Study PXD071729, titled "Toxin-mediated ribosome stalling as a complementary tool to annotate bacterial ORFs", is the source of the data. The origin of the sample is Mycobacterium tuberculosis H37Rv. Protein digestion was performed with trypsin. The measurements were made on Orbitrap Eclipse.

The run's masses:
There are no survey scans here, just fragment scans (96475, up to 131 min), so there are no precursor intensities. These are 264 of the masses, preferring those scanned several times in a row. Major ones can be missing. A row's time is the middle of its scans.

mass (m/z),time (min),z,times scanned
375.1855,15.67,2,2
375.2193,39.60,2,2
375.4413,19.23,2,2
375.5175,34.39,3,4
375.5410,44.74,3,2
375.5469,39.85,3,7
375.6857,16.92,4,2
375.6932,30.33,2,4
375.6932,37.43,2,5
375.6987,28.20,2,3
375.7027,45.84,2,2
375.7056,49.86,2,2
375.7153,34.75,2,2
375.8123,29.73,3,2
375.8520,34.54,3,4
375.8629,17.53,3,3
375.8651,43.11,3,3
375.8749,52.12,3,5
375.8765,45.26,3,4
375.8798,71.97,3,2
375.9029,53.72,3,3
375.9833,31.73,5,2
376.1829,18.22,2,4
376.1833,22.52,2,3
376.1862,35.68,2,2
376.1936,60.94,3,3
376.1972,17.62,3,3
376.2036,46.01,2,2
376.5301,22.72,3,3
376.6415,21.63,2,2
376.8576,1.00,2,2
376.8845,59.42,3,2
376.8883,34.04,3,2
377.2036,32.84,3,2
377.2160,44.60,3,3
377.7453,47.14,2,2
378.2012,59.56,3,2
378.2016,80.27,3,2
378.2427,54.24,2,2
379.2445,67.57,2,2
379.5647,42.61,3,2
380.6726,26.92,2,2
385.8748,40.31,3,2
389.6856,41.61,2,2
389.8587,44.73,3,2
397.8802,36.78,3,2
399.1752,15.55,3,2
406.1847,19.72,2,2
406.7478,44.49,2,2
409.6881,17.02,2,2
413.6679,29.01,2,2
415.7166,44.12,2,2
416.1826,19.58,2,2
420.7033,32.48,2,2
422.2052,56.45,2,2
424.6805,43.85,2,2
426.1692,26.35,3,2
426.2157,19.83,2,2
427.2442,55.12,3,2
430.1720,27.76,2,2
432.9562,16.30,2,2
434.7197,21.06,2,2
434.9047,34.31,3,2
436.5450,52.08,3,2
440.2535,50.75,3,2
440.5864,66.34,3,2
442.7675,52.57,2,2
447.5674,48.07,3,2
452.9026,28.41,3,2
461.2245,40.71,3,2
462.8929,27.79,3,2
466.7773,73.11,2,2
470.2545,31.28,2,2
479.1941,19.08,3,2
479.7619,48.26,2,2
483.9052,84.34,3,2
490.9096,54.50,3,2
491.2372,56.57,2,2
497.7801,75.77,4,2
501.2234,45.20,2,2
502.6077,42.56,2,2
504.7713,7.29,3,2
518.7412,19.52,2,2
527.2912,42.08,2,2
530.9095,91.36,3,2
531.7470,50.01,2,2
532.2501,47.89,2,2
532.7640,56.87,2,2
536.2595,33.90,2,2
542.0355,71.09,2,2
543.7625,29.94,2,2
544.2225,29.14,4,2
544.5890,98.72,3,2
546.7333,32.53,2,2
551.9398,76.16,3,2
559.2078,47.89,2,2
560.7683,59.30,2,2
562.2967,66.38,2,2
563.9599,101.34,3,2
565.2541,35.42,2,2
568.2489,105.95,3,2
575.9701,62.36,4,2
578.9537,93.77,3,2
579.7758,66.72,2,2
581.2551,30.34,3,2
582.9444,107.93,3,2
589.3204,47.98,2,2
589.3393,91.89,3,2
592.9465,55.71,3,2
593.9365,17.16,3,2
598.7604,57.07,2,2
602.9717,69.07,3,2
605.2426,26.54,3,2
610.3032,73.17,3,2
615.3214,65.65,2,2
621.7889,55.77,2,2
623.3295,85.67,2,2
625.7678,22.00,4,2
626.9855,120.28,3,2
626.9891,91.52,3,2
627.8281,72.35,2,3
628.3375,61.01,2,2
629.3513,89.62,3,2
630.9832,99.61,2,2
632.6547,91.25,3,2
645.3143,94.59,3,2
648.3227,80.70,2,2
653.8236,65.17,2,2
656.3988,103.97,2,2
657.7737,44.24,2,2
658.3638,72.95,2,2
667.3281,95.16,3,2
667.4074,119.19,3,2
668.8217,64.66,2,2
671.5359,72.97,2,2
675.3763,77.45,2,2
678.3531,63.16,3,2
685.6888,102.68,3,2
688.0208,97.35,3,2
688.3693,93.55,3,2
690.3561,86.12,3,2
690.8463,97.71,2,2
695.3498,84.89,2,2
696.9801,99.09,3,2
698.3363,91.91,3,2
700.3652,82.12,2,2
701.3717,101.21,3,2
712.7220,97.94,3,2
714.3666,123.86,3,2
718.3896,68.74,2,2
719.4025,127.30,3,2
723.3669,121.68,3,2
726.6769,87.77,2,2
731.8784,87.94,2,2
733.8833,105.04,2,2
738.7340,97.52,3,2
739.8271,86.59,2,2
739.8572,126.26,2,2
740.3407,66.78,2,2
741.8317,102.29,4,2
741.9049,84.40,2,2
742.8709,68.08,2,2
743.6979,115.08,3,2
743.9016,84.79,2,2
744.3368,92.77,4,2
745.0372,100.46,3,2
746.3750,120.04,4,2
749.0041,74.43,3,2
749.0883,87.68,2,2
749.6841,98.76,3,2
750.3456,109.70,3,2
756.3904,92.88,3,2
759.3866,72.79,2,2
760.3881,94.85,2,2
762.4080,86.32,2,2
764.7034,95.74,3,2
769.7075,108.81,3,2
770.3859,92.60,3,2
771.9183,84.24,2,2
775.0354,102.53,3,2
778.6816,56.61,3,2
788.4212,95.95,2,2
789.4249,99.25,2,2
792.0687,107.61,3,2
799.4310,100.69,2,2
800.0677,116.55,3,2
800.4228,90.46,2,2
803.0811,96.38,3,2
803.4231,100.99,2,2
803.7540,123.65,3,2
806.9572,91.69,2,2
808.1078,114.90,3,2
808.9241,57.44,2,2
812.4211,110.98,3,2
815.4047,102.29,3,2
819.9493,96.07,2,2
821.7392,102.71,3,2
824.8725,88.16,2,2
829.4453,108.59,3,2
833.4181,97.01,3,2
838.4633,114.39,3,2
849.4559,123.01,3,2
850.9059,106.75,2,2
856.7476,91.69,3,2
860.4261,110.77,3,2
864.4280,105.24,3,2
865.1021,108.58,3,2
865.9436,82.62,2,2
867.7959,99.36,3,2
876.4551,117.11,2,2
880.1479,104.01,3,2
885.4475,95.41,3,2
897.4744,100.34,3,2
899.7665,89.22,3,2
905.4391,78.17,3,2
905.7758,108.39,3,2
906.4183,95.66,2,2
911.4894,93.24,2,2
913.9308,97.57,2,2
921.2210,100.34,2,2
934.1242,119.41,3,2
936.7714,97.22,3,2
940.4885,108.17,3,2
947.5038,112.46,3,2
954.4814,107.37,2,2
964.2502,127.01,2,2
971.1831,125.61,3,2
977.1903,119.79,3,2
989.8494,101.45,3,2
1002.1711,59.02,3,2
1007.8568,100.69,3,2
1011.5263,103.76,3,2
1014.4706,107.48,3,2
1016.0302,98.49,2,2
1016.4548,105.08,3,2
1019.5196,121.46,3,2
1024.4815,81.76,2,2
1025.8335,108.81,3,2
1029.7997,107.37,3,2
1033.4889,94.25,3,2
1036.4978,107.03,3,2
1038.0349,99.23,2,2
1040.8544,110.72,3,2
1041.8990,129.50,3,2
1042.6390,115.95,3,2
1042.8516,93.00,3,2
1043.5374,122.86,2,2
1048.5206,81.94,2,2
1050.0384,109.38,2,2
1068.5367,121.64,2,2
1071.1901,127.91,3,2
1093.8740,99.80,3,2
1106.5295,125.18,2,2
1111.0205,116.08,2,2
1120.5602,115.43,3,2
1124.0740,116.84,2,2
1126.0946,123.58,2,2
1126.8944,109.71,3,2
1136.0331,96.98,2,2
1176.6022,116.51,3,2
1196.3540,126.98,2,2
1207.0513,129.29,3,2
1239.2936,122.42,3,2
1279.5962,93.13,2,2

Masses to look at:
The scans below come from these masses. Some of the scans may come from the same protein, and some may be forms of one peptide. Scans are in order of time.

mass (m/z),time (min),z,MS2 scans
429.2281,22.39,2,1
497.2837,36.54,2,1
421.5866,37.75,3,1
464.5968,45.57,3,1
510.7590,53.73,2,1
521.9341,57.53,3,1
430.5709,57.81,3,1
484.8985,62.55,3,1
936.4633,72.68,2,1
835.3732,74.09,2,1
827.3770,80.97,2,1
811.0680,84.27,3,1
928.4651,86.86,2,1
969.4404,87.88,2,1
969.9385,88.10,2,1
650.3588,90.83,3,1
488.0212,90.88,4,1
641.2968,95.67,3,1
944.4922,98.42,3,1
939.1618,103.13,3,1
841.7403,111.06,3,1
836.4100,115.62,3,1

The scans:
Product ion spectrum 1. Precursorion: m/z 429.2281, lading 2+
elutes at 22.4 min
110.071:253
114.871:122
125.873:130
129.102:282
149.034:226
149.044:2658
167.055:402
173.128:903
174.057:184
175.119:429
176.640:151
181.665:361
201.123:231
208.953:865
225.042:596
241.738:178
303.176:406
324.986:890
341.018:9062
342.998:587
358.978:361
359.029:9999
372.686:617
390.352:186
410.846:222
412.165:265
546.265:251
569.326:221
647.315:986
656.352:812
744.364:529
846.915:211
Fragment ions:
y1 175.119
y2 303.176
y4 546.265
y5 647.315
y6 744.364
y6(2+) 372.686
Plausible peptides: {"LPTNEQR": "strong"}

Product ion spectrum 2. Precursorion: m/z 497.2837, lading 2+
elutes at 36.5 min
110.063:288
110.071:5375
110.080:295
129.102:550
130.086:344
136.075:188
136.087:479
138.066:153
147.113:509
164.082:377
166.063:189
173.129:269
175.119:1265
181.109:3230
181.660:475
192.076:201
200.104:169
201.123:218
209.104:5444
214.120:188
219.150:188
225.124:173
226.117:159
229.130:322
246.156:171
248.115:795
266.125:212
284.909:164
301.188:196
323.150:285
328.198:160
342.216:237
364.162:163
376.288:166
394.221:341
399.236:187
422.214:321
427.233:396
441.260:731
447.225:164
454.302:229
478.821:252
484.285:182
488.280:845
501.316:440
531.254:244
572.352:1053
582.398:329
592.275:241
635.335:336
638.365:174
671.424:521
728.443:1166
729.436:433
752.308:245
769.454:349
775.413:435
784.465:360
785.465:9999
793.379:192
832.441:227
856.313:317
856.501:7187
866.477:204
Fragment ions:
y1 175.119
y2 246.156
y5 501.316
y6 572.352
y7 671.424
y8 728.443
y9 785.465
y10 856.501
b2 209.104
b3 266.125
b4 323.150
b5 422.214
y2-NH3 229.130
y3-NH3 342.216
y5-NH3 484.285
b3-H2O 248.115
a2 181.109
a5 394.221
precursor-H2O(2+) 488.280
GGV internal 214.120
imm(H) 110.071
Plausible peptides: {"HAGGVAAAIAR": "very strong"}

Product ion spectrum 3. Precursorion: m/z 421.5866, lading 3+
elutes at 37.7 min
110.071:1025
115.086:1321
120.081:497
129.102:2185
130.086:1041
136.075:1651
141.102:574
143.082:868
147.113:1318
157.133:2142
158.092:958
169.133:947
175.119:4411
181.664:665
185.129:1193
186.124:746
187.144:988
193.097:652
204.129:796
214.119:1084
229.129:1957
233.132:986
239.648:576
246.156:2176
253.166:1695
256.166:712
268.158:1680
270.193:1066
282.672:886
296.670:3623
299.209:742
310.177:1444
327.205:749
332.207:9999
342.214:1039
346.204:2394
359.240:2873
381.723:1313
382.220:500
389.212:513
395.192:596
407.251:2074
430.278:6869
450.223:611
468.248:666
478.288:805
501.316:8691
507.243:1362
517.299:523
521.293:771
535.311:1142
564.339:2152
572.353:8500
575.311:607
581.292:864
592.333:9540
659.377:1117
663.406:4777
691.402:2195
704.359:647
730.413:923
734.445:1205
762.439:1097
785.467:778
Against scan 2, the neutral mass is about 269.19 Da heavier. Recurring here: scan 2's y1, y2, y5, y6 and y9. Shifted by that mass: scan 2's b2 to 478.288 (b4 here), b3 to 535.311 (b5 here), b4 to 592.333 (b6 here), b5 to 691.402 (b7 here).
Fragment ions:
y1 175.119
y2 246.156
y3 359.240
y4 430.278
y5 501.316
y6 572.353
y9 785.467
b2 270.193
b3 407.251
b3(2+) 204.129
b4 478.288
b4(2+) 239.648
b5 535.311
b5(2+) 268.158
b6 592.333
b6(2+) 296.670
b7 691.402
b7(2+) 346.204
b8 762.439
b8(2+) 381.723
y1-NH3 158.092
y2-NH3 229.129
y3-NH3 342.214
b2-NH3 253.166
b5-H2O 517.299
b6-NH3 575.311
a6 564.339
a7 663.406
a8 734.445
AA-CO internal 115.086
AA internal 143.082
AI-CO internal 157.133
AI internal 185.129
GGV internal 214.119
AAI internal 256.166
AAAI internal 327.205
imm(H) 110.071
Plausible peptides: {"LRHAGGVAAAIAR": "very strong"}

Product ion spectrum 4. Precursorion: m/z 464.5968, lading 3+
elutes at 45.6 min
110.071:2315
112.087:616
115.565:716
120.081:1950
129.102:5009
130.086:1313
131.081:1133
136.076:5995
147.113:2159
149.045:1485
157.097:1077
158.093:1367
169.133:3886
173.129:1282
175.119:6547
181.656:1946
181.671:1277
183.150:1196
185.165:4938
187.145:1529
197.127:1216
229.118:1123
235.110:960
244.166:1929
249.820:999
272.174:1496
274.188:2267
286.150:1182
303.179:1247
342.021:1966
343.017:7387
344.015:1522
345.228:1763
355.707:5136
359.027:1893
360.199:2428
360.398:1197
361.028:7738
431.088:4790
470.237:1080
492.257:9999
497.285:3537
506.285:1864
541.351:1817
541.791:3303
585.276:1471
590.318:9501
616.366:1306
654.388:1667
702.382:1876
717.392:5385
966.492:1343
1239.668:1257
Fragment ions:
y1 175.119
y3 303.179
y5 497.285
y7(2+) 355.707
y10(2+) 492.257
y11(2+) 541.791
y12(2+) 590.318
y1-NH3 158.093
y3-NH3 286.150
a2 185.165
imm(R-NH3) 112.087
Plausible peptides: {"VLPVTGDGRPPGAR": "very strong"}

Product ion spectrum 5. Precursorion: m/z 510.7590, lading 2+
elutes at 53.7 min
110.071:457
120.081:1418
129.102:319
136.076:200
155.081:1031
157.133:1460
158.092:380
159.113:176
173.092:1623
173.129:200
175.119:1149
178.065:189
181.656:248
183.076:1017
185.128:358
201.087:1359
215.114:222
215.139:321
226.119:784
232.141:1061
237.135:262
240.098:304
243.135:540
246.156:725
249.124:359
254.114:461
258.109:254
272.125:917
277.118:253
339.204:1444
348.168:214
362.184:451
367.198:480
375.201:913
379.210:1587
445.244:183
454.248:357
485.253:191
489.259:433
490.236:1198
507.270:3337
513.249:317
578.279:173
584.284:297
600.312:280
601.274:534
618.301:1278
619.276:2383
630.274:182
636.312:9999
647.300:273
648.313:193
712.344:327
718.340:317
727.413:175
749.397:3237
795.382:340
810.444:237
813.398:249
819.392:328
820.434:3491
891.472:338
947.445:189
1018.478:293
Fragment ions:
y1 175.119
y2 232.141
y3 379.210
y4 507.270
y5 636.312
y6 749.397
y6(2+) 375.201
y7 820.434
y8 891.472
b2 201.087
b3 272.125
y1-NH3 158.092
y2-NH3 215.114
y3-NH3 362.184
y4-H2O 489.259
y5-H2O 618.301
b2-H2O 183.076
b3-H2O 254.114
b4-H2O 367.198
a2 173.092
AI-CO internal 157.133
AI internal 185.128
IE-CO internal 215.139
EQ-H2O internal 240.098
IE internal 243.135
EQ internal 258.109
imm(F) 120.081
Plausible peptides: {"EAAIEQFGR": "very strong"}
Probable co-eluting peptide: FEVHAQTVEDEAR, charge 3, m/z 510.91; its peaks: y2 246.156, b2 277.118, b4 513.249, b5 584.284, b6 712.344, y6 718.340, y7 819.392, y8 947.445, y9 1018.478

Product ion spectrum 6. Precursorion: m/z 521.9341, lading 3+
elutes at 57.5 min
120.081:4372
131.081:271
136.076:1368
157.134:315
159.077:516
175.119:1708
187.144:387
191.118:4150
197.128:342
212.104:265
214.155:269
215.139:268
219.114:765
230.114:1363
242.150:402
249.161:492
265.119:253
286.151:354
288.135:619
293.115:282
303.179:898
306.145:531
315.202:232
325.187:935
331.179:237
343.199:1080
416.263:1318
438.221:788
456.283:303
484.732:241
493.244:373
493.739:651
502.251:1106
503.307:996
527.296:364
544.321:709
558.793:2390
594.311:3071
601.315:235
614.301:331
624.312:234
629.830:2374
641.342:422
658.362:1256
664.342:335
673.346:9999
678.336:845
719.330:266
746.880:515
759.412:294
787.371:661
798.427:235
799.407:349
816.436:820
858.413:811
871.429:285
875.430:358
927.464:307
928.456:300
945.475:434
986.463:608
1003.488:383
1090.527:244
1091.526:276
Fragment ions:
y1 175.119
y4 503.307
y8 875.430
y8(2+) 438.221
y9 1003.488
y9(2+) 502.251
y10(2+) 558.793
y11(2+) 594.311
y12(2+) 629.830
y13(2+) 673.346
y14(2+) 746.880
b2 219.114
b3 306.145
y7-NH3 787.371
y8-NH3 858.413
y9-NH3 986.463
y9-H2O(2+) 493.244
y9-NH3(2+) 493.739
y13-H2O(2+) 664.342
b3-H2O 288.135
b9-H2O 799.407
b10-H2O 928.456
a2 191.118
SA-CO internal 131.081
SA internal 159.077
SAA-H2O internal 212.104
IQ-CO internal 214.155
SAA internal 230.114
IQ internal 242.150
imm(F) 120.081
Plausible peptides: {"AFSAAIQAGEDTARR": "very strong"}
Probable co-eluting peptide: ITQIYEGTNQIQR, charge 3, m/z 521.94; its peaks: b2 215.139, y2 303.179, b3 343.199, y3 416.263, b4 456.283, y4 544.321, y5 658.362, y6 759.412, y7 816.436, y8 945.475

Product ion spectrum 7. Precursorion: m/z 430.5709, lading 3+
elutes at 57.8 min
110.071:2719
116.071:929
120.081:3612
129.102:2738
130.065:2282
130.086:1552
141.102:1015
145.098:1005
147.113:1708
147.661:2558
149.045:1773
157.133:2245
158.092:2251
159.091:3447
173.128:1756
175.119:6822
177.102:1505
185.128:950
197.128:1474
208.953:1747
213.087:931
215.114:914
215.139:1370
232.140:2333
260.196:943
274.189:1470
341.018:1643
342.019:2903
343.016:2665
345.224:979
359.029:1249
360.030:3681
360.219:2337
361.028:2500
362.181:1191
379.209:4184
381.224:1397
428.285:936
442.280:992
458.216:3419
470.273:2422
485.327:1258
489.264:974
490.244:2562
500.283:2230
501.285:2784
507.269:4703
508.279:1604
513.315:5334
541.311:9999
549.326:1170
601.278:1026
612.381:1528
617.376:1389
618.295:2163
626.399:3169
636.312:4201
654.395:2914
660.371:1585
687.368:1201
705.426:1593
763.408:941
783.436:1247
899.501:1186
Against scan 5, this peptide measures about 269.19 Da heavier. The peaks in common include scan 5's y1, y2, y3, y4 and y5. Shifted by that mass: scan 5's b2 to 470.273 (b4 here), b3 to 541.311 (b5 here).
Fragment ions:
y1 175.119
y2 232.140
y3 379.209
y4 507.269
y5 636.312
b4 470.273
b5 541.311
b6 654.395
b7 783.436
y1-NH3 158.092
y2-NH3 215.114
y3-NH3 362.181
y4-NH3 490.244
y5-H2O 618.295
b3-H2O 381.224
a4 442.280
a5 513.315
a6 626.399
imm(F) 120.081
Plausible peptides: {"IREAAIEQFGR": "very strong"}

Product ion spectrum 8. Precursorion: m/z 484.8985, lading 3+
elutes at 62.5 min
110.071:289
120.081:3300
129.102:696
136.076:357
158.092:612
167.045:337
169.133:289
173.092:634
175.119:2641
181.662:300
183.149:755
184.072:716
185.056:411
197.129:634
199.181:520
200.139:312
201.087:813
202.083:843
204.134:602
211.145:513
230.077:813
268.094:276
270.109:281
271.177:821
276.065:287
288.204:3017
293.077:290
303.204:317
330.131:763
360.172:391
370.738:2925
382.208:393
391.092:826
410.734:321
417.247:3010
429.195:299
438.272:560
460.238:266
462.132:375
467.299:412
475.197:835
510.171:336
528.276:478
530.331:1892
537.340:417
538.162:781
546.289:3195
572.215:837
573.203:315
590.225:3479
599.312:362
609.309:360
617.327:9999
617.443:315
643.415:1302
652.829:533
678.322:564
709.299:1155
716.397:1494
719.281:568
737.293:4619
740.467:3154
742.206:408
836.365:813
Fragment ions:
y1 175.119
y2 288.204
y3 417.247
y4 546.289
y5 617.327
y6 716.397
b2 200.139
b3 360.172
b4 475.197
b5 590.225
b6 737.293
b7 836.365
y1-NH3 158.092
y2-NH3 271.177
y4-H2O 528.276
y5-H2O 599.312
b5-H2O 572.215
b5-NH3 573.203
b6-H2O 719.281
a6 709.299
AE-CO internal 173.092
AE internal 201.087
C(cam)D internal 276.065
AEE internal 330.131
C(cam)DD internal 391.092
AC(cam)DD internal 462.132
C(cam)DDF internal 538.162
imm(F) 120.081
Plausible peptides: {"KAC(cam)DDFVAEEIR": "very strong"}
Probable co-eluting peptide: NDPLLNVGK, charge 2, m/z 485.27; its peaks: y2 204.134, b2 230.077, y3 303.204, y5 530.331, y6 643.415, y7 740.467

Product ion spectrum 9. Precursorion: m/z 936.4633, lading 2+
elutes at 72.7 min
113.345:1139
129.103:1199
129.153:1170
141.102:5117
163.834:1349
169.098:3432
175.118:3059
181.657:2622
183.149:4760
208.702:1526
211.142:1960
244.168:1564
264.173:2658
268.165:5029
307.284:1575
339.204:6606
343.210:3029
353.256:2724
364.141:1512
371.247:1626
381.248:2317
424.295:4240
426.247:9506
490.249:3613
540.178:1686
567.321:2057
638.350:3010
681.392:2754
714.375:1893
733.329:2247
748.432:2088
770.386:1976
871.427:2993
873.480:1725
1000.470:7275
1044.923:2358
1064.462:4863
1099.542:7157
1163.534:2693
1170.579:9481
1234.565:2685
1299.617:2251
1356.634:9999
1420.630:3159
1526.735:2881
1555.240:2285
Fragment ions:
y1 175.118
y3 343.210
y4 490.249
y7 733.329
y10 1064.462
y11 1163.534
y12 1234.565
y14 1420.630
b2 169.098
b4 339.204
b7 638.350
y4-CH4SO 426.247
y9-CH4SO 871.427
y10-CH4SO 1000.470
y11-CH4SO 1099.542
y12-CH4SO 1170.579
y13-CH4SO 1299.617
y14-CH4SO 1356.634
y16-CH4SO 1526.735
b3-H2O 264.173
a2 141.102
PIG internal 268.165
PIGL internal 381.248
Plausible peptides: {"APIGLGEAVETTAGDM(ox)PAR": "very strong"}

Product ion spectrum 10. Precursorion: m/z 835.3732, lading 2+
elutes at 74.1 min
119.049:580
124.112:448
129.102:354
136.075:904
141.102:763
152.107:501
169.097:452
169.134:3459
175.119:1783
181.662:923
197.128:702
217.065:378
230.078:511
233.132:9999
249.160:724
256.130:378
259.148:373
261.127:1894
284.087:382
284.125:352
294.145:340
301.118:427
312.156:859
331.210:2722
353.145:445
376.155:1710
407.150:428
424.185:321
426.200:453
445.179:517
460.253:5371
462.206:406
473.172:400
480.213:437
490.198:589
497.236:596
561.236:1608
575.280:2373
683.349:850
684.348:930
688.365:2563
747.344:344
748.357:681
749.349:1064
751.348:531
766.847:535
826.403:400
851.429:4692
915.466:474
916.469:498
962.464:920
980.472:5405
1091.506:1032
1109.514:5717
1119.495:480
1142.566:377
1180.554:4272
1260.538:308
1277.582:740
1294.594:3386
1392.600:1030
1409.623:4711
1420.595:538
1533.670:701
Fragment ions:
y1 175.119
y3 331.210
y4 460.253
y5 575.280
y6 688.365
y7 851.429
y8 980.472
y9 1109.514
y10 1180.554
y11 1294.594
y12 1409.623
b2 261.127
b3 376.155
b4 490.198
b5 561.236
y8-H2O 962.464
y9-H2O 1091.506
y12-NH3 1392.600
b2-CH4SO 197.128
b3-CH4SO 312.156
b4-CH4SO 426.200
b4-NH3 473.172
b5-CH4SO 497.236
a2 233.132
a4 462.206
DN internal 230.078
imm(Y) 136.075
Plausible peptides: {"M(ox)IDNAEEYLDEGVR": "very strong"}

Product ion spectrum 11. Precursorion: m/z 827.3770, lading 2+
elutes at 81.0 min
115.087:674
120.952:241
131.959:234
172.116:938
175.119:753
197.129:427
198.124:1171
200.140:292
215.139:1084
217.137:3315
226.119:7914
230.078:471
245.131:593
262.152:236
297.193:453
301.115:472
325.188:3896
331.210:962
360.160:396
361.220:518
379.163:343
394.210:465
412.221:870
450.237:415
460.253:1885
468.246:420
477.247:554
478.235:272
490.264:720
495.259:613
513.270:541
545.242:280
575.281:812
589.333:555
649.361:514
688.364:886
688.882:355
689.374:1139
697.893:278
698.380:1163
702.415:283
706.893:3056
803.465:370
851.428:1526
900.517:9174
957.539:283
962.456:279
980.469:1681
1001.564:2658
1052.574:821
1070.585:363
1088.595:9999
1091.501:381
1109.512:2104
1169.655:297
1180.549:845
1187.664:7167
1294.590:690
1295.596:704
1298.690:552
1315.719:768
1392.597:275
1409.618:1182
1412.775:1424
Against scan 10, the neutral mass is about 15.99 Da lighter. The peaks in common include scan 10's y5, y6, y7, y8, y9, y10, y11 and y12. Moved by the same mass: that scan's b2 to 245.131, b3 to 360.160, b5 to 545.242.
Fragment ions:
y1 175.119
y3 331.210
y4 460.253
y5 575.281
y6 688.364
y7 851.428
y8 980.469
y9 1109.512
y10 1180.549
y11 1294.590
y12 1409.618
b2 245.131
b3 360.160
b5 545.242
y8-H2O 962.456
y9-H2O 1091.501
y12-NH3 1392.597
a2 217.137
DNA internal 301.115
y11 M+1 1295.596
Plausible peptides: {"MIDNAEEYLDEGVR": "very strong"}

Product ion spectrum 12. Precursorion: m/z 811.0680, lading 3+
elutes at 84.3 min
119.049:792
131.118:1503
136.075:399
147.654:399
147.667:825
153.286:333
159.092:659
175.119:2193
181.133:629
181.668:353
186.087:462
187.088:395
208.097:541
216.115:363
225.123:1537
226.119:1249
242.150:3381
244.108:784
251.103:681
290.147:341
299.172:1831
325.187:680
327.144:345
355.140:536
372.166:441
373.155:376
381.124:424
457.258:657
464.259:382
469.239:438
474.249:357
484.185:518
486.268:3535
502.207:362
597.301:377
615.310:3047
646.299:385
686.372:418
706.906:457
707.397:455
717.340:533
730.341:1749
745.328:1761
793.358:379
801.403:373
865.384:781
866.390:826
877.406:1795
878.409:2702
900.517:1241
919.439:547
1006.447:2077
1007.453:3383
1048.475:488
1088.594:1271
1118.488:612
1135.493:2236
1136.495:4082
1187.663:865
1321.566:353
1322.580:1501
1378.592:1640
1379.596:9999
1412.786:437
Fragment ions:
y1 175.119
y4 474.249
y7 717.340
y9 919.439
y10 1048.475
b6 646.299
Plausible peptides: {"ESTEKAPIGLGEAVETTAGDMPAR as its M+1 isotope": "moderate"}

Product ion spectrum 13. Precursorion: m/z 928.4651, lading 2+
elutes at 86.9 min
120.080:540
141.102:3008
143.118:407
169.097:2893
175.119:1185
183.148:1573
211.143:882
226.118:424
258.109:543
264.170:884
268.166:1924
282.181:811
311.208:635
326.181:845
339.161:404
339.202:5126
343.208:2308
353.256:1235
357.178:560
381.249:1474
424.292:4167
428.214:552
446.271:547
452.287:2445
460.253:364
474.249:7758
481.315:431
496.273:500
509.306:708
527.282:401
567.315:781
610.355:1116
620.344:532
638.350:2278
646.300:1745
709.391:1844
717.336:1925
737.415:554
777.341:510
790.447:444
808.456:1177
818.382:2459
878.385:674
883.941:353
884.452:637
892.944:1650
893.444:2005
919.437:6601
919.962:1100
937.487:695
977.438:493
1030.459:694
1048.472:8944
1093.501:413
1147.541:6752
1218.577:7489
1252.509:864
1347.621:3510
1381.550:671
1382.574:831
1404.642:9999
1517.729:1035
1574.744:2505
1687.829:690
Against scan 9, this peptide measures about 16.00 Da lighter. The peaks in common include scan 9's b2, b4, b7, y1 and y3. Shifted by that mass: that scan's y4 to 474.249, y7 to 717.336, y10 to 1048.472, y11 to 1147.541, y12 to 1218.577.
Fragment ions:
y1 175.119
y3 343.208
y4 474.249
y6 646.300
y7 717.336
y8 818.382
y9 919.437
y10 1048.472
y11 1147.541
y12 1218.577
y13 1347.621
y14 1404.642
y15 1517.729
y16 1574.744
y17 1687.829
y18(2+) 892.944
b2 169.097
b3 282.181
b4 339.202
b5 452.287
b6 509.306
b7 638.350
b8 709.391
b9 808.456
y3-NH3 326.181
y10-H2O 1030.459
y18-H2O(2+) 883.941
b3-H2O 264.170
b7-H2O 620.344
b9-H2O 790.447
a2 141.102
a4 311.208
a5 424.292
a6 481.315
a7 610.355
PI-CO internal 183.148
PI internal 211.143
GEA internal 258.109
PIG internal 268.166
GLGE internal 357.178
PIGL internal 381.249
PIGLGE internal 567.315
y18(2+) M+1 893.444
Plausible peptides: {"APIGLGEAVETTAGDMPAR": "very strong"}

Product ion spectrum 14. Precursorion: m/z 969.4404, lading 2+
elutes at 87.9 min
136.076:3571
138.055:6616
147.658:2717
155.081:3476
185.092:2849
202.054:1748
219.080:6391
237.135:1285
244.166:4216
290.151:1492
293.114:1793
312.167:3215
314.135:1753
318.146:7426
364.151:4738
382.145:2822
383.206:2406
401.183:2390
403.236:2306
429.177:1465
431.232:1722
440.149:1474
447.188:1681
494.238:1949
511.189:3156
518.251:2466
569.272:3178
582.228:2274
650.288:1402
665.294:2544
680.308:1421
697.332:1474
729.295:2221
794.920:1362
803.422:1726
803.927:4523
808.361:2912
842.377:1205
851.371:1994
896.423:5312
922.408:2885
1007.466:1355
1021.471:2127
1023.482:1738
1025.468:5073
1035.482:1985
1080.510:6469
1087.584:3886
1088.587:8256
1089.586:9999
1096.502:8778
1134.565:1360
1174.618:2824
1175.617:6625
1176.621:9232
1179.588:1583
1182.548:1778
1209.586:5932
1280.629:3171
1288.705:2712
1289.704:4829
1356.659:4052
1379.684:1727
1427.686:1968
Fragment ions:
y3 312.167
y4 383.206
y6 569.272
y7 697.332
y9 896.423
y10 1025.468
y11 1096.502
y12 1209.586
y13 1356.659
y14 1427.686
b2 219.080
b3 382.145
b4 511.189
b5 582.228
b6 729.295
b7 842.377
y5-H2O 494.238
y7-NH3 680.308
y8-NH3 808.361
y10-H2O 1007.466
b2-CH4SO 155.081
b3-CH4SO 318.146
b4-CH4SO 447.188
b6-CH4SO 665.294
YEA internal 364.151
AFLA internal 403.236
M(ox)YE internal 440.149
imm(Y) 136.076
Plausible peptides: {"AM(ox)YEAFLAEAQQGEAHVG": "very strong"}

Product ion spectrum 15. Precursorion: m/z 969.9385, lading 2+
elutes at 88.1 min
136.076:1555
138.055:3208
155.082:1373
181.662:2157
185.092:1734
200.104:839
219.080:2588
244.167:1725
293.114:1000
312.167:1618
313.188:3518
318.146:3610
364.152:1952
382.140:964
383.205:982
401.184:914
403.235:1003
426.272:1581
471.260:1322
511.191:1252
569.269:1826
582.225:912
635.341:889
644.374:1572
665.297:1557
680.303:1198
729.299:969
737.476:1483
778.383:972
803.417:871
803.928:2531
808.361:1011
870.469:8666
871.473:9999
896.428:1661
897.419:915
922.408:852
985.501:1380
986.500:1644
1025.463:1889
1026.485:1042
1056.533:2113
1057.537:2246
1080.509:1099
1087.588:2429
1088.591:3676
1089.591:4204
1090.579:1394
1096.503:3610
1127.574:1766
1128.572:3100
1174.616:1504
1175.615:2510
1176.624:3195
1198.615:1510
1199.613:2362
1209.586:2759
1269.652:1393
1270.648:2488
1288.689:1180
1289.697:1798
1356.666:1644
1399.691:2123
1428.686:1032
Fragment ions:
y3 312.167
y4 383.205
y6 569.269
y9 896.428
y10 1025.463
y11 1096.503
y12 1209.586
y13 1356.666
b2 219.080
b3 382.140
b4 511.191
b5 582.225
b6 729.299
y7-NH3 680.303
y8-NH3 808.361
b2-CH4SO 155.082
b3-CH4SO 318.146
b6-CH4SO 665.297
b7-CH4SO 778.383
YEA internal 364.152
AFLA internal 403.235
imm(Y) 136.076
Plausible peptides: {"AM(ox)YEAFLAEAQQGEAHVG as its M+1 isotope": "very strong"}

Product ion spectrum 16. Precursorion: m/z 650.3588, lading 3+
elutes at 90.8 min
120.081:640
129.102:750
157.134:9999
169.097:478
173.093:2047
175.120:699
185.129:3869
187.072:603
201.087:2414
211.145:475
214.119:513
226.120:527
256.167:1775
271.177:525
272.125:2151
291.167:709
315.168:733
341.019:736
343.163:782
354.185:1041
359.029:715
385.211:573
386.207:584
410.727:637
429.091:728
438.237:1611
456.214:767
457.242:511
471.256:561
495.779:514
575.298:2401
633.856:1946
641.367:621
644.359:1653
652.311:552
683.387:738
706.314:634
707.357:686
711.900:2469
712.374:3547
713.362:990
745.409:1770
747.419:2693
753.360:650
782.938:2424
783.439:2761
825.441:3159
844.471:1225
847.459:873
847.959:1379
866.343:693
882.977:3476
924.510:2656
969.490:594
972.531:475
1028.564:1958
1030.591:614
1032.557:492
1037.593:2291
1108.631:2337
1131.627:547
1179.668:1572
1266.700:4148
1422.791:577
Fragment ions:
y3 291.167
y4 438.237
y5 575.298
y7 825.441
y8 924.510
y9 1037.593
y10 1108.631
y11 1179.668
y12 1266.700
y12(2+) 633.856
y13(2+) 683.387
y14 1422.791
y14(2+) 711.900
y15(2+) 747.419
y16(2+) 782.938
y17(2+) 847.459
y18(2+) 882.977
b2 185.129
b3 256.167
b4 385.211
y1-H2O 129.102
a2 157.134
precursor-H2O(3+) 644.359
AE-CO internal 173.093
AE internal 201.087
AEA internal 272.125
AGVS internal 315.168
AEAA internal 343.163
imm(F) 120.081
y16(2+) M+1 783.439
y17(2+) M+1 847.959
Plausible peptides: {"AIAEAAGVSAALVIHHFGSK": "very strong"}

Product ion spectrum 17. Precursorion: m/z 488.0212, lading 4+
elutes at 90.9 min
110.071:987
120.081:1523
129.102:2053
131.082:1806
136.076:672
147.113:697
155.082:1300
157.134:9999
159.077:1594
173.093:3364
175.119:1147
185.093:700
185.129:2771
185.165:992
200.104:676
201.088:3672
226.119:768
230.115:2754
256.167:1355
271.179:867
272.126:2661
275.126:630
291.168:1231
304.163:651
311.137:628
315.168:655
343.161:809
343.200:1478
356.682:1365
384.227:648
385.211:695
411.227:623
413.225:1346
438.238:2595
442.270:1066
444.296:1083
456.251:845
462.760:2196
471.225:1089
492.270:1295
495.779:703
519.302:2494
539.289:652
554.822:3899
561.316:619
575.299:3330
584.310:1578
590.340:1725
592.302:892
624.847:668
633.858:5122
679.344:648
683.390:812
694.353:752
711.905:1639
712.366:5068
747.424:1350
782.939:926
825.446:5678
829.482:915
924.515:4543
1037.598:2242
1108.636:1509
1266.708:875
Same neutral mass as scan 16, at another charge and at about the same time. Shared peaks include that scan's y9, y10, y12, y12(2+), y13(2+), y14(2+), y15(2+) and y16(2+).
Fragment ions:
y1 147.113
y3 291.168
y4 438.238
y5 575.299
y6 712.366
y6(2+) 356.682
y7 825.446
y7(2+) 413.225
y8 924.515
y8(2+) 462.760
y9 1037.598
y9(2+) 519.302
y10 1108.636
y10(2+) 554.822
y11(2+) 590.340
y12 1266.708
y12(2+) 633.858
y13(2+) 683.390
y14(2+) 711.905
y15(2+) 747.424
y16(2+) 782.939
b2 185.129
b3 256.167
b4 385.211
b5 456.251
b7 584.310
y1-H2O 129.102
y6-H2O 694.353
y12-H2O(2+) 624.847
a2 157.134
SA-CO internal 131.082
SA internal 159.077
AE-CO internal 173.093
AAG internal 200.104
AE internal 201.088
SAA internal 230.115
AEA internal 272.126
HH internal 275.126
AGVS internal 315.168
AEAA internal 343.161
SAAL internal 343.200
imm(H) 110.071
imm(F) 120.081
Plausible peptides: {"AIAEAAGVSAALVIHHFGSK": "very strong"}

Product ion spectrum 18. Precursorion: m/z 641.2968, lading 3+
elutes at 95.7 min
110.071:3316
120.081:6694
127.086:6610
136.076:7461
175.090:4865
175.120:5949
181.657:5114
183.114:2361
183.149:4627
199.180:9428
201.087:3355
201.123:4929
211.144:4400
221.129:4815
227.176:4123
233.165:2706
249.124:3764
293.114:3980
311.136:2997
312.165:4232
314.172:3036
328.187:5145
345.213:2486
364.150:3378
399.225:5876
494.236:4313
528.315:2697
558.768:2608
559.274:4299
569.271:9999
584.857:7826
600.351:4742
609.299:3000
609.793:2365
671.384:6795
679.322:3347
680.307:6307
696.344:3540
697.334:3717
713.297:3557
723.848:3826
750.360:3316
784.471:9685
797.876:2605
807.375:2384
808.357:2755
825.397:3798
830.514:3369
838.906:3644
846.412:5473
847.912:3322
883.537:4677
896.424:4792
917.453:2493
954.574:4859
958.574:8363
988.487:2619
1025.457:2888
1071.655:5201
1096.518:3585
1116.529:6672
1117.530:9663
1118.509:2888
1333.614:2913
Compared with scan 14, the neutral mass is about 16.00 Da lighter. The peaks in common include scan 14's y3, y6, y7, y9, y10 and y11. Shifted by that mass: scan 14's b6 to 713.297.
Fragment ions:
y3 312.165
y6 569.271
y7 697.334
y8 825.397
y9 896.424
y10 1025.457
y11 1096.518
b6 713.297
y5-H2O 494.236
y7-H2O 679.322
y7-NH3 680.307
y8-H2O 807.375
b7-H2O 808.357
a2 175.090
LAE internal 314.172
YEA internal 364.150
imm(H) 110.071
imm(F) 120.081
imm(Y) 136.076
Plausible peptides: {"AMYEAFLAEAQQGEAHVG": "strong"}
Probable co-eluting peptide: DIVAVIASPLQR, charge 2, m/z 641.38; its peaks: y1 175.120, b3 328.187, b4 399.225, y5 600.351, y6 671.384, y7 784.471, y8 883.537, y9 954.574

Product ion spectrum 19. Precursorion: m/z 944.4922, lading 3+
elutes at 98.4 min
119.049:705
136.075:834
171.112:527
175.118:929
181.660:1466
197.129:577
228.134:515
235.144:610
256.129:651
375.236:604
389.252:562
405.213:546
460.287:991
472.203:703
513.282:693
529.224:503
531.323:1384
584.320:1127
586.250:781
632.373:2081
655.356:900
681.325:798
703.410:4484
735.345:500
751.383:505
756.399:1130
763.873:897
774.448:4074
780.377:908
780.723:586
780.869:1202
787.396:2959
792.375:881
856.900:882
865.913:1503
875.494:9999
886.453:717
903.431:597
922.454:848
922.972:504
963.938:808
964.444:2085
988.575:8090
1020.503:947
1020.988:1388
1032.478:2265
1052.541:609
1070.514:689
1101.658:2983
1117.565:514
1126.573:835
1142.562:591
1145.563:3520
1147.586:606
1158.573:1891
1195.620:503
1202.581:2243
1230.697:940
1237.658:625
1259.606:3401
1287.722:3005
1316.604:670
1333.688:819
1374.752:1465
Fragment ions:
y1 175.118
y3 389.252
y4 460.287
y5 531.323
y6 632.373
y7 703.410
y8 774.448
y9 875.494
y10 988.575
y11 1101.658
y12 1230.697
y13 1287.722
y14 1374.752
b4 513.282
b5 584.320
b6 655.356
b7 756.399
b8 903.431
b9 1032.478
b10 1145.563
b11 1202.581
b12 1259.606
b17(2+) 865.913
b18(2+) 922.454
b15-H2O(2+) 763.873
b16-H2O(2+) 792.375
b17-H2O(2+) 856.900
b20-H2O(2+) 1020.503
a2 235.144
a10 1117.565
LG internal 171.112
LGG internal 228.134
GPT internal 256.129
PTSGE internal 472.203
imm(Y) 136.075
Plausible peptides: {"YVIHAATM(ox)ELGGPTSGEIITAATAATLR": "very strong"}

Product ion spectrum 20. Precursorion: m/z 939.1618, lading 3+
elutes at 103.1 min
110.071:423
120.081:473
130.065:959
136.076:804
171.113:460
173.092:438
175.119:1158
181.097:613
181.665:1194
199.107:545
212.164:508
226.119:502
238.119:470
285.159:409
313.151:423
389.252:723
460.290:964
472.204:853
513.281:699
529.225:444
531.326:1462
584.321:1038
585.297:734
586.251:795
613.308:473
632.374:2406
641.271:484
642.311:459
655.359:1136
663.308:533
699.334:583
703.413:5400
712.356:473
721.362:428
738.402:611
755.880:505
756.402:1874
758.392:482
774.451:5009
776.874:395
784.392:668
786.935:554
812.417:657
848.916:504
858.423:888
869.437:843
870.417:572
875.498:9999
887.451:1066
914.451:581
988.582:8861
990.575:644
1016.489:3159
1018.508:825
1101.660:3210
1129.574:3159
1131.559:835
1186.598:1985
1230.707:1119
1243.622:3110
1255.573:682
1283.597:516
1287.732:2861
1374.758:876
Compared with scan 19, this peptide measures about 15.99 Da lighter. The peaks in common include that scan's y7, y8, y9, y10, y11, y12, y13 and y14. Moved by the same mass: scan 19's b8 to 887.451, b9 to 1016.489, b10 to 1129.574, b11 to 1186.598, b12 to 1243.622.
Fragment ions:
y1 175.119
y3 389.252
y4 460.290
y5 531.326
y6 632.374
y7 703.413
y8 774.451
y9 875.498
y10 988.582
y11 1101.660
y12 1230.707
y13 1287.732
y14 1374.758
y15(2+) 738.402
y16(2+) 786.935
b4 513.281
b5 584.321
b6 655.359
b7 756.402
b8 887.451
b9 1016.489
b10 1129.574
b11 1186.598
b12 1243.622
b14(2+) 721.362
b18(2+) 914.451
b8-H2O 869.437
b12-H2O(2+) 613.308
b14-H2O(2+) 712.356
b15-H2O(2+) 755.880
b16-H2O(2+) 784.392
b17-H2O(2+) 848.916
LG internal 171.113
AT internal 173.092
PT-H2O internal 181.097
PT internal 199.107
GGPT internal 313.151
PTSGE internal 472.204
imm(H) 110.071
imm(Y) 136.076
Plausible peptides: {"YVIHAATMELGGPTSGEIITAATAATLR": "very strong"}

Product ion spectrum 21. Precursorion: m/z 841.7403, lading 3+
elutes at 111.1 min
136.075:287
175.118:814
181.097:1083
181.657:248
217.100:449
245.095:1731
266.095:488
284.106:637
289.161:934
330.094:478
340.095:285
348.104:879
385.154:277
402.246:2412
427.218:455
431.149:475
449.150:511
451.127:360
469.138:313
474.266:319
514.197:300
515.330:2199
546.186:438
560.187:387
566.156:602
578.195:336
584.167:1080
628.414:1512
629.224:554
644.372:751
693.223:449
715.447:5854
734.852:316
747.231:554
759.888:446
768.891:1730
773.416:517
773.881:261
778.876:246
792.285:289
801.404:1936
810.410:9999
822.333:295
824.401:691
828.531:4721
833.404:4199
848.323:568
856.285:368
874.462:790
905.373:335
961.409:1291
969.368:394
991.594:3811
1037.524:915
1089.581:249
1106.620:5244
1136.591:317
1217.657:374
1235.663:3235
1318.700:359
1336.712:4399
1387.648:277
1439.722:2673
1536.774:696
Fragment ions:
y1 175.118
y3(2+) 181.097
y4 474.266
y6 644.372
y7 773.416
y8 874.462
y9 1037.524
y10 1136.591
b7 848.323
b8 961.409
imm(Y) 136.075
Plausible peptides: {"DYAHDM(ox)VLPSLEVYTEGLLADR": "strong"}

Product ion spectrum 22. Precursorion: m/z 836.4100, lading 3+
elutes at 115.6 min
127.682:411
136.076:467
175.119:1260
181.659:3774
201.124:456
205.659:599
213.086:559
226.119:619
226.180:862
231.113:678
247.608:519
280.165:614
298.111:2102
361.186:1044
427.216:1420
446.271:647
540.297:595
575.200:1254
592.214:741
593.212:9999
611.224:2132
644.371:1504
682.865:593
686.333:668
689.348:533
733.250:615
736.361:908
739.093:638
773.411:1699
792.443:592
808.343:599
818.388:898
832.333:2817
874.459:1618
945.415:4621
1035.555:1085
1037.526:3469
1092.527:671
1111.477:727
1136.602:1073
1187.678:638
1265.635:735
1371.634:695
Against scan 21, this peptide measures about 15.99 Da lighter. Recurring here: scan 21's y1, y6, y7, y8, y9 and y10. Moved by the same mass: that scan's b7 to 832.333, b8 to 945.415.
Fragment ions:
y1 175.119
y3 361.186
y6 644.371
y7 773.411
y8 874.459
y9 1037.526
y10 1136.602
y11 1265.635
b6 733.250
b7 832.333
b8 945.415
b12 1371.634
b10-H2O 1111.477
PSLE internal 427.216
PSLEVY internal 689.348
imm(Y) 136.076
Plausible peptides: {"DYAHDMVLPSLEVYTEGLLADR": "very strong"}

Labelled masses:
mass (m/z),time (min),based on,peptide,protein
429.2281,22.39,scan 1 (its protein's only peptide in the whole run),LPTNEQR,embC (rests on one peptide)
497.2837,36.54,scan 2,HAGGVAAAIAR,Rv1899c (or a close relative)
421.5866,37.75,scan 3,LRHAGGVAAAIAR,Rv1899c (or a close relative)
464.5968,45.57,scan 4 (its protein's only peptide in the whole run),VLPVTGDGRPPGAR,Rv0102 (rests on one peptide)
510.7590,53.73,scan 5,EAAIEQFGR,raaS
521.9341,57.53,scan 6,AFSAAIQAGEDTARR,Rv1899c (or a close relative)
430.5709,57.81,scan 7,IREAAIEQFGR,raaS
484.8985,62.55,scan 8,KAC(cam)DDFVAEEIR,raaS
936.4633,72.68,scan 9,APIGLGEAVETTAGDM(ox)PAR,Rv1899c (or a close relative)
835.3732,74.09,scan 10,M(ox)IDNAEEYLDEGVR,raaS
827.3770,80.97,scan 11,MIDNAEEYLDEGVR,raaS
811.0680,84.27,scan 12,ESTEKAPIGLGEAVETTAGDMPAR as its M+1 isotope (uncertain),"Rv1899c (or a close relative), if the peptide is right"
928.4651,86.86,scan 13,APIGLGEAVETTAGDMPAR,Rv1899c (or a close relative)
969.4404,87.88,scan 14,AM(ox)YEAFLAEAQQGEAHVG,raaS
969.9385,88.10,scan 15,AM(ox)YEAFLAEAQQGEAHVG as its M+1 isotope,raaS
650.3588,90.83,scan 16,AIAEAAGVSAALVIHHFGSK,raaS
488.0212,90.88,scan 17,AIAEAAGVSAALVIHHFGSK,raaS
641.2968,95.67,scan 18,AMYEAFLAEAQQGEAHVG,raaS
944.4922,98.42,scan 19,YVIHAATM(ox)ELGGPTSGEIITAATAATLR,Rv1899c (or a close relative)
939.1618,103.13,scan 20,YVIHAATMELGGPTSGEIITAATAATLR,Rv1899c (or a close relative)
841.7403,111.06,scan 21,DYAHDM(ox)VLPSLEVYTEGLLADR,raaS
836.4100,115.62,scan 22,DYAHDMVLPSLEVYTEGLLADR,raaS

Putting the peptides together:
- Scans 2, 3, 6, 9, 13, 19 and 20: 5 peptides of Uncharacterized protein Rv1899c (Rv1899c, P9WK29). These scans cover residues 215-227, 241-287 and 345-359 of its 359 residues. Each could also come from a close relative. Scan 12 may belong here too.
- Scans 5, 7, 8, 10, 11, 14, 15, 16, 17, 18, 21 and 22: 7 peptides of HTH-type transcriptional regulatory protein RaaS (raaS, O86312). These scans cover residues 12-22, 31-50, 55-66, 116-129 and 173-212 of its 212 residues.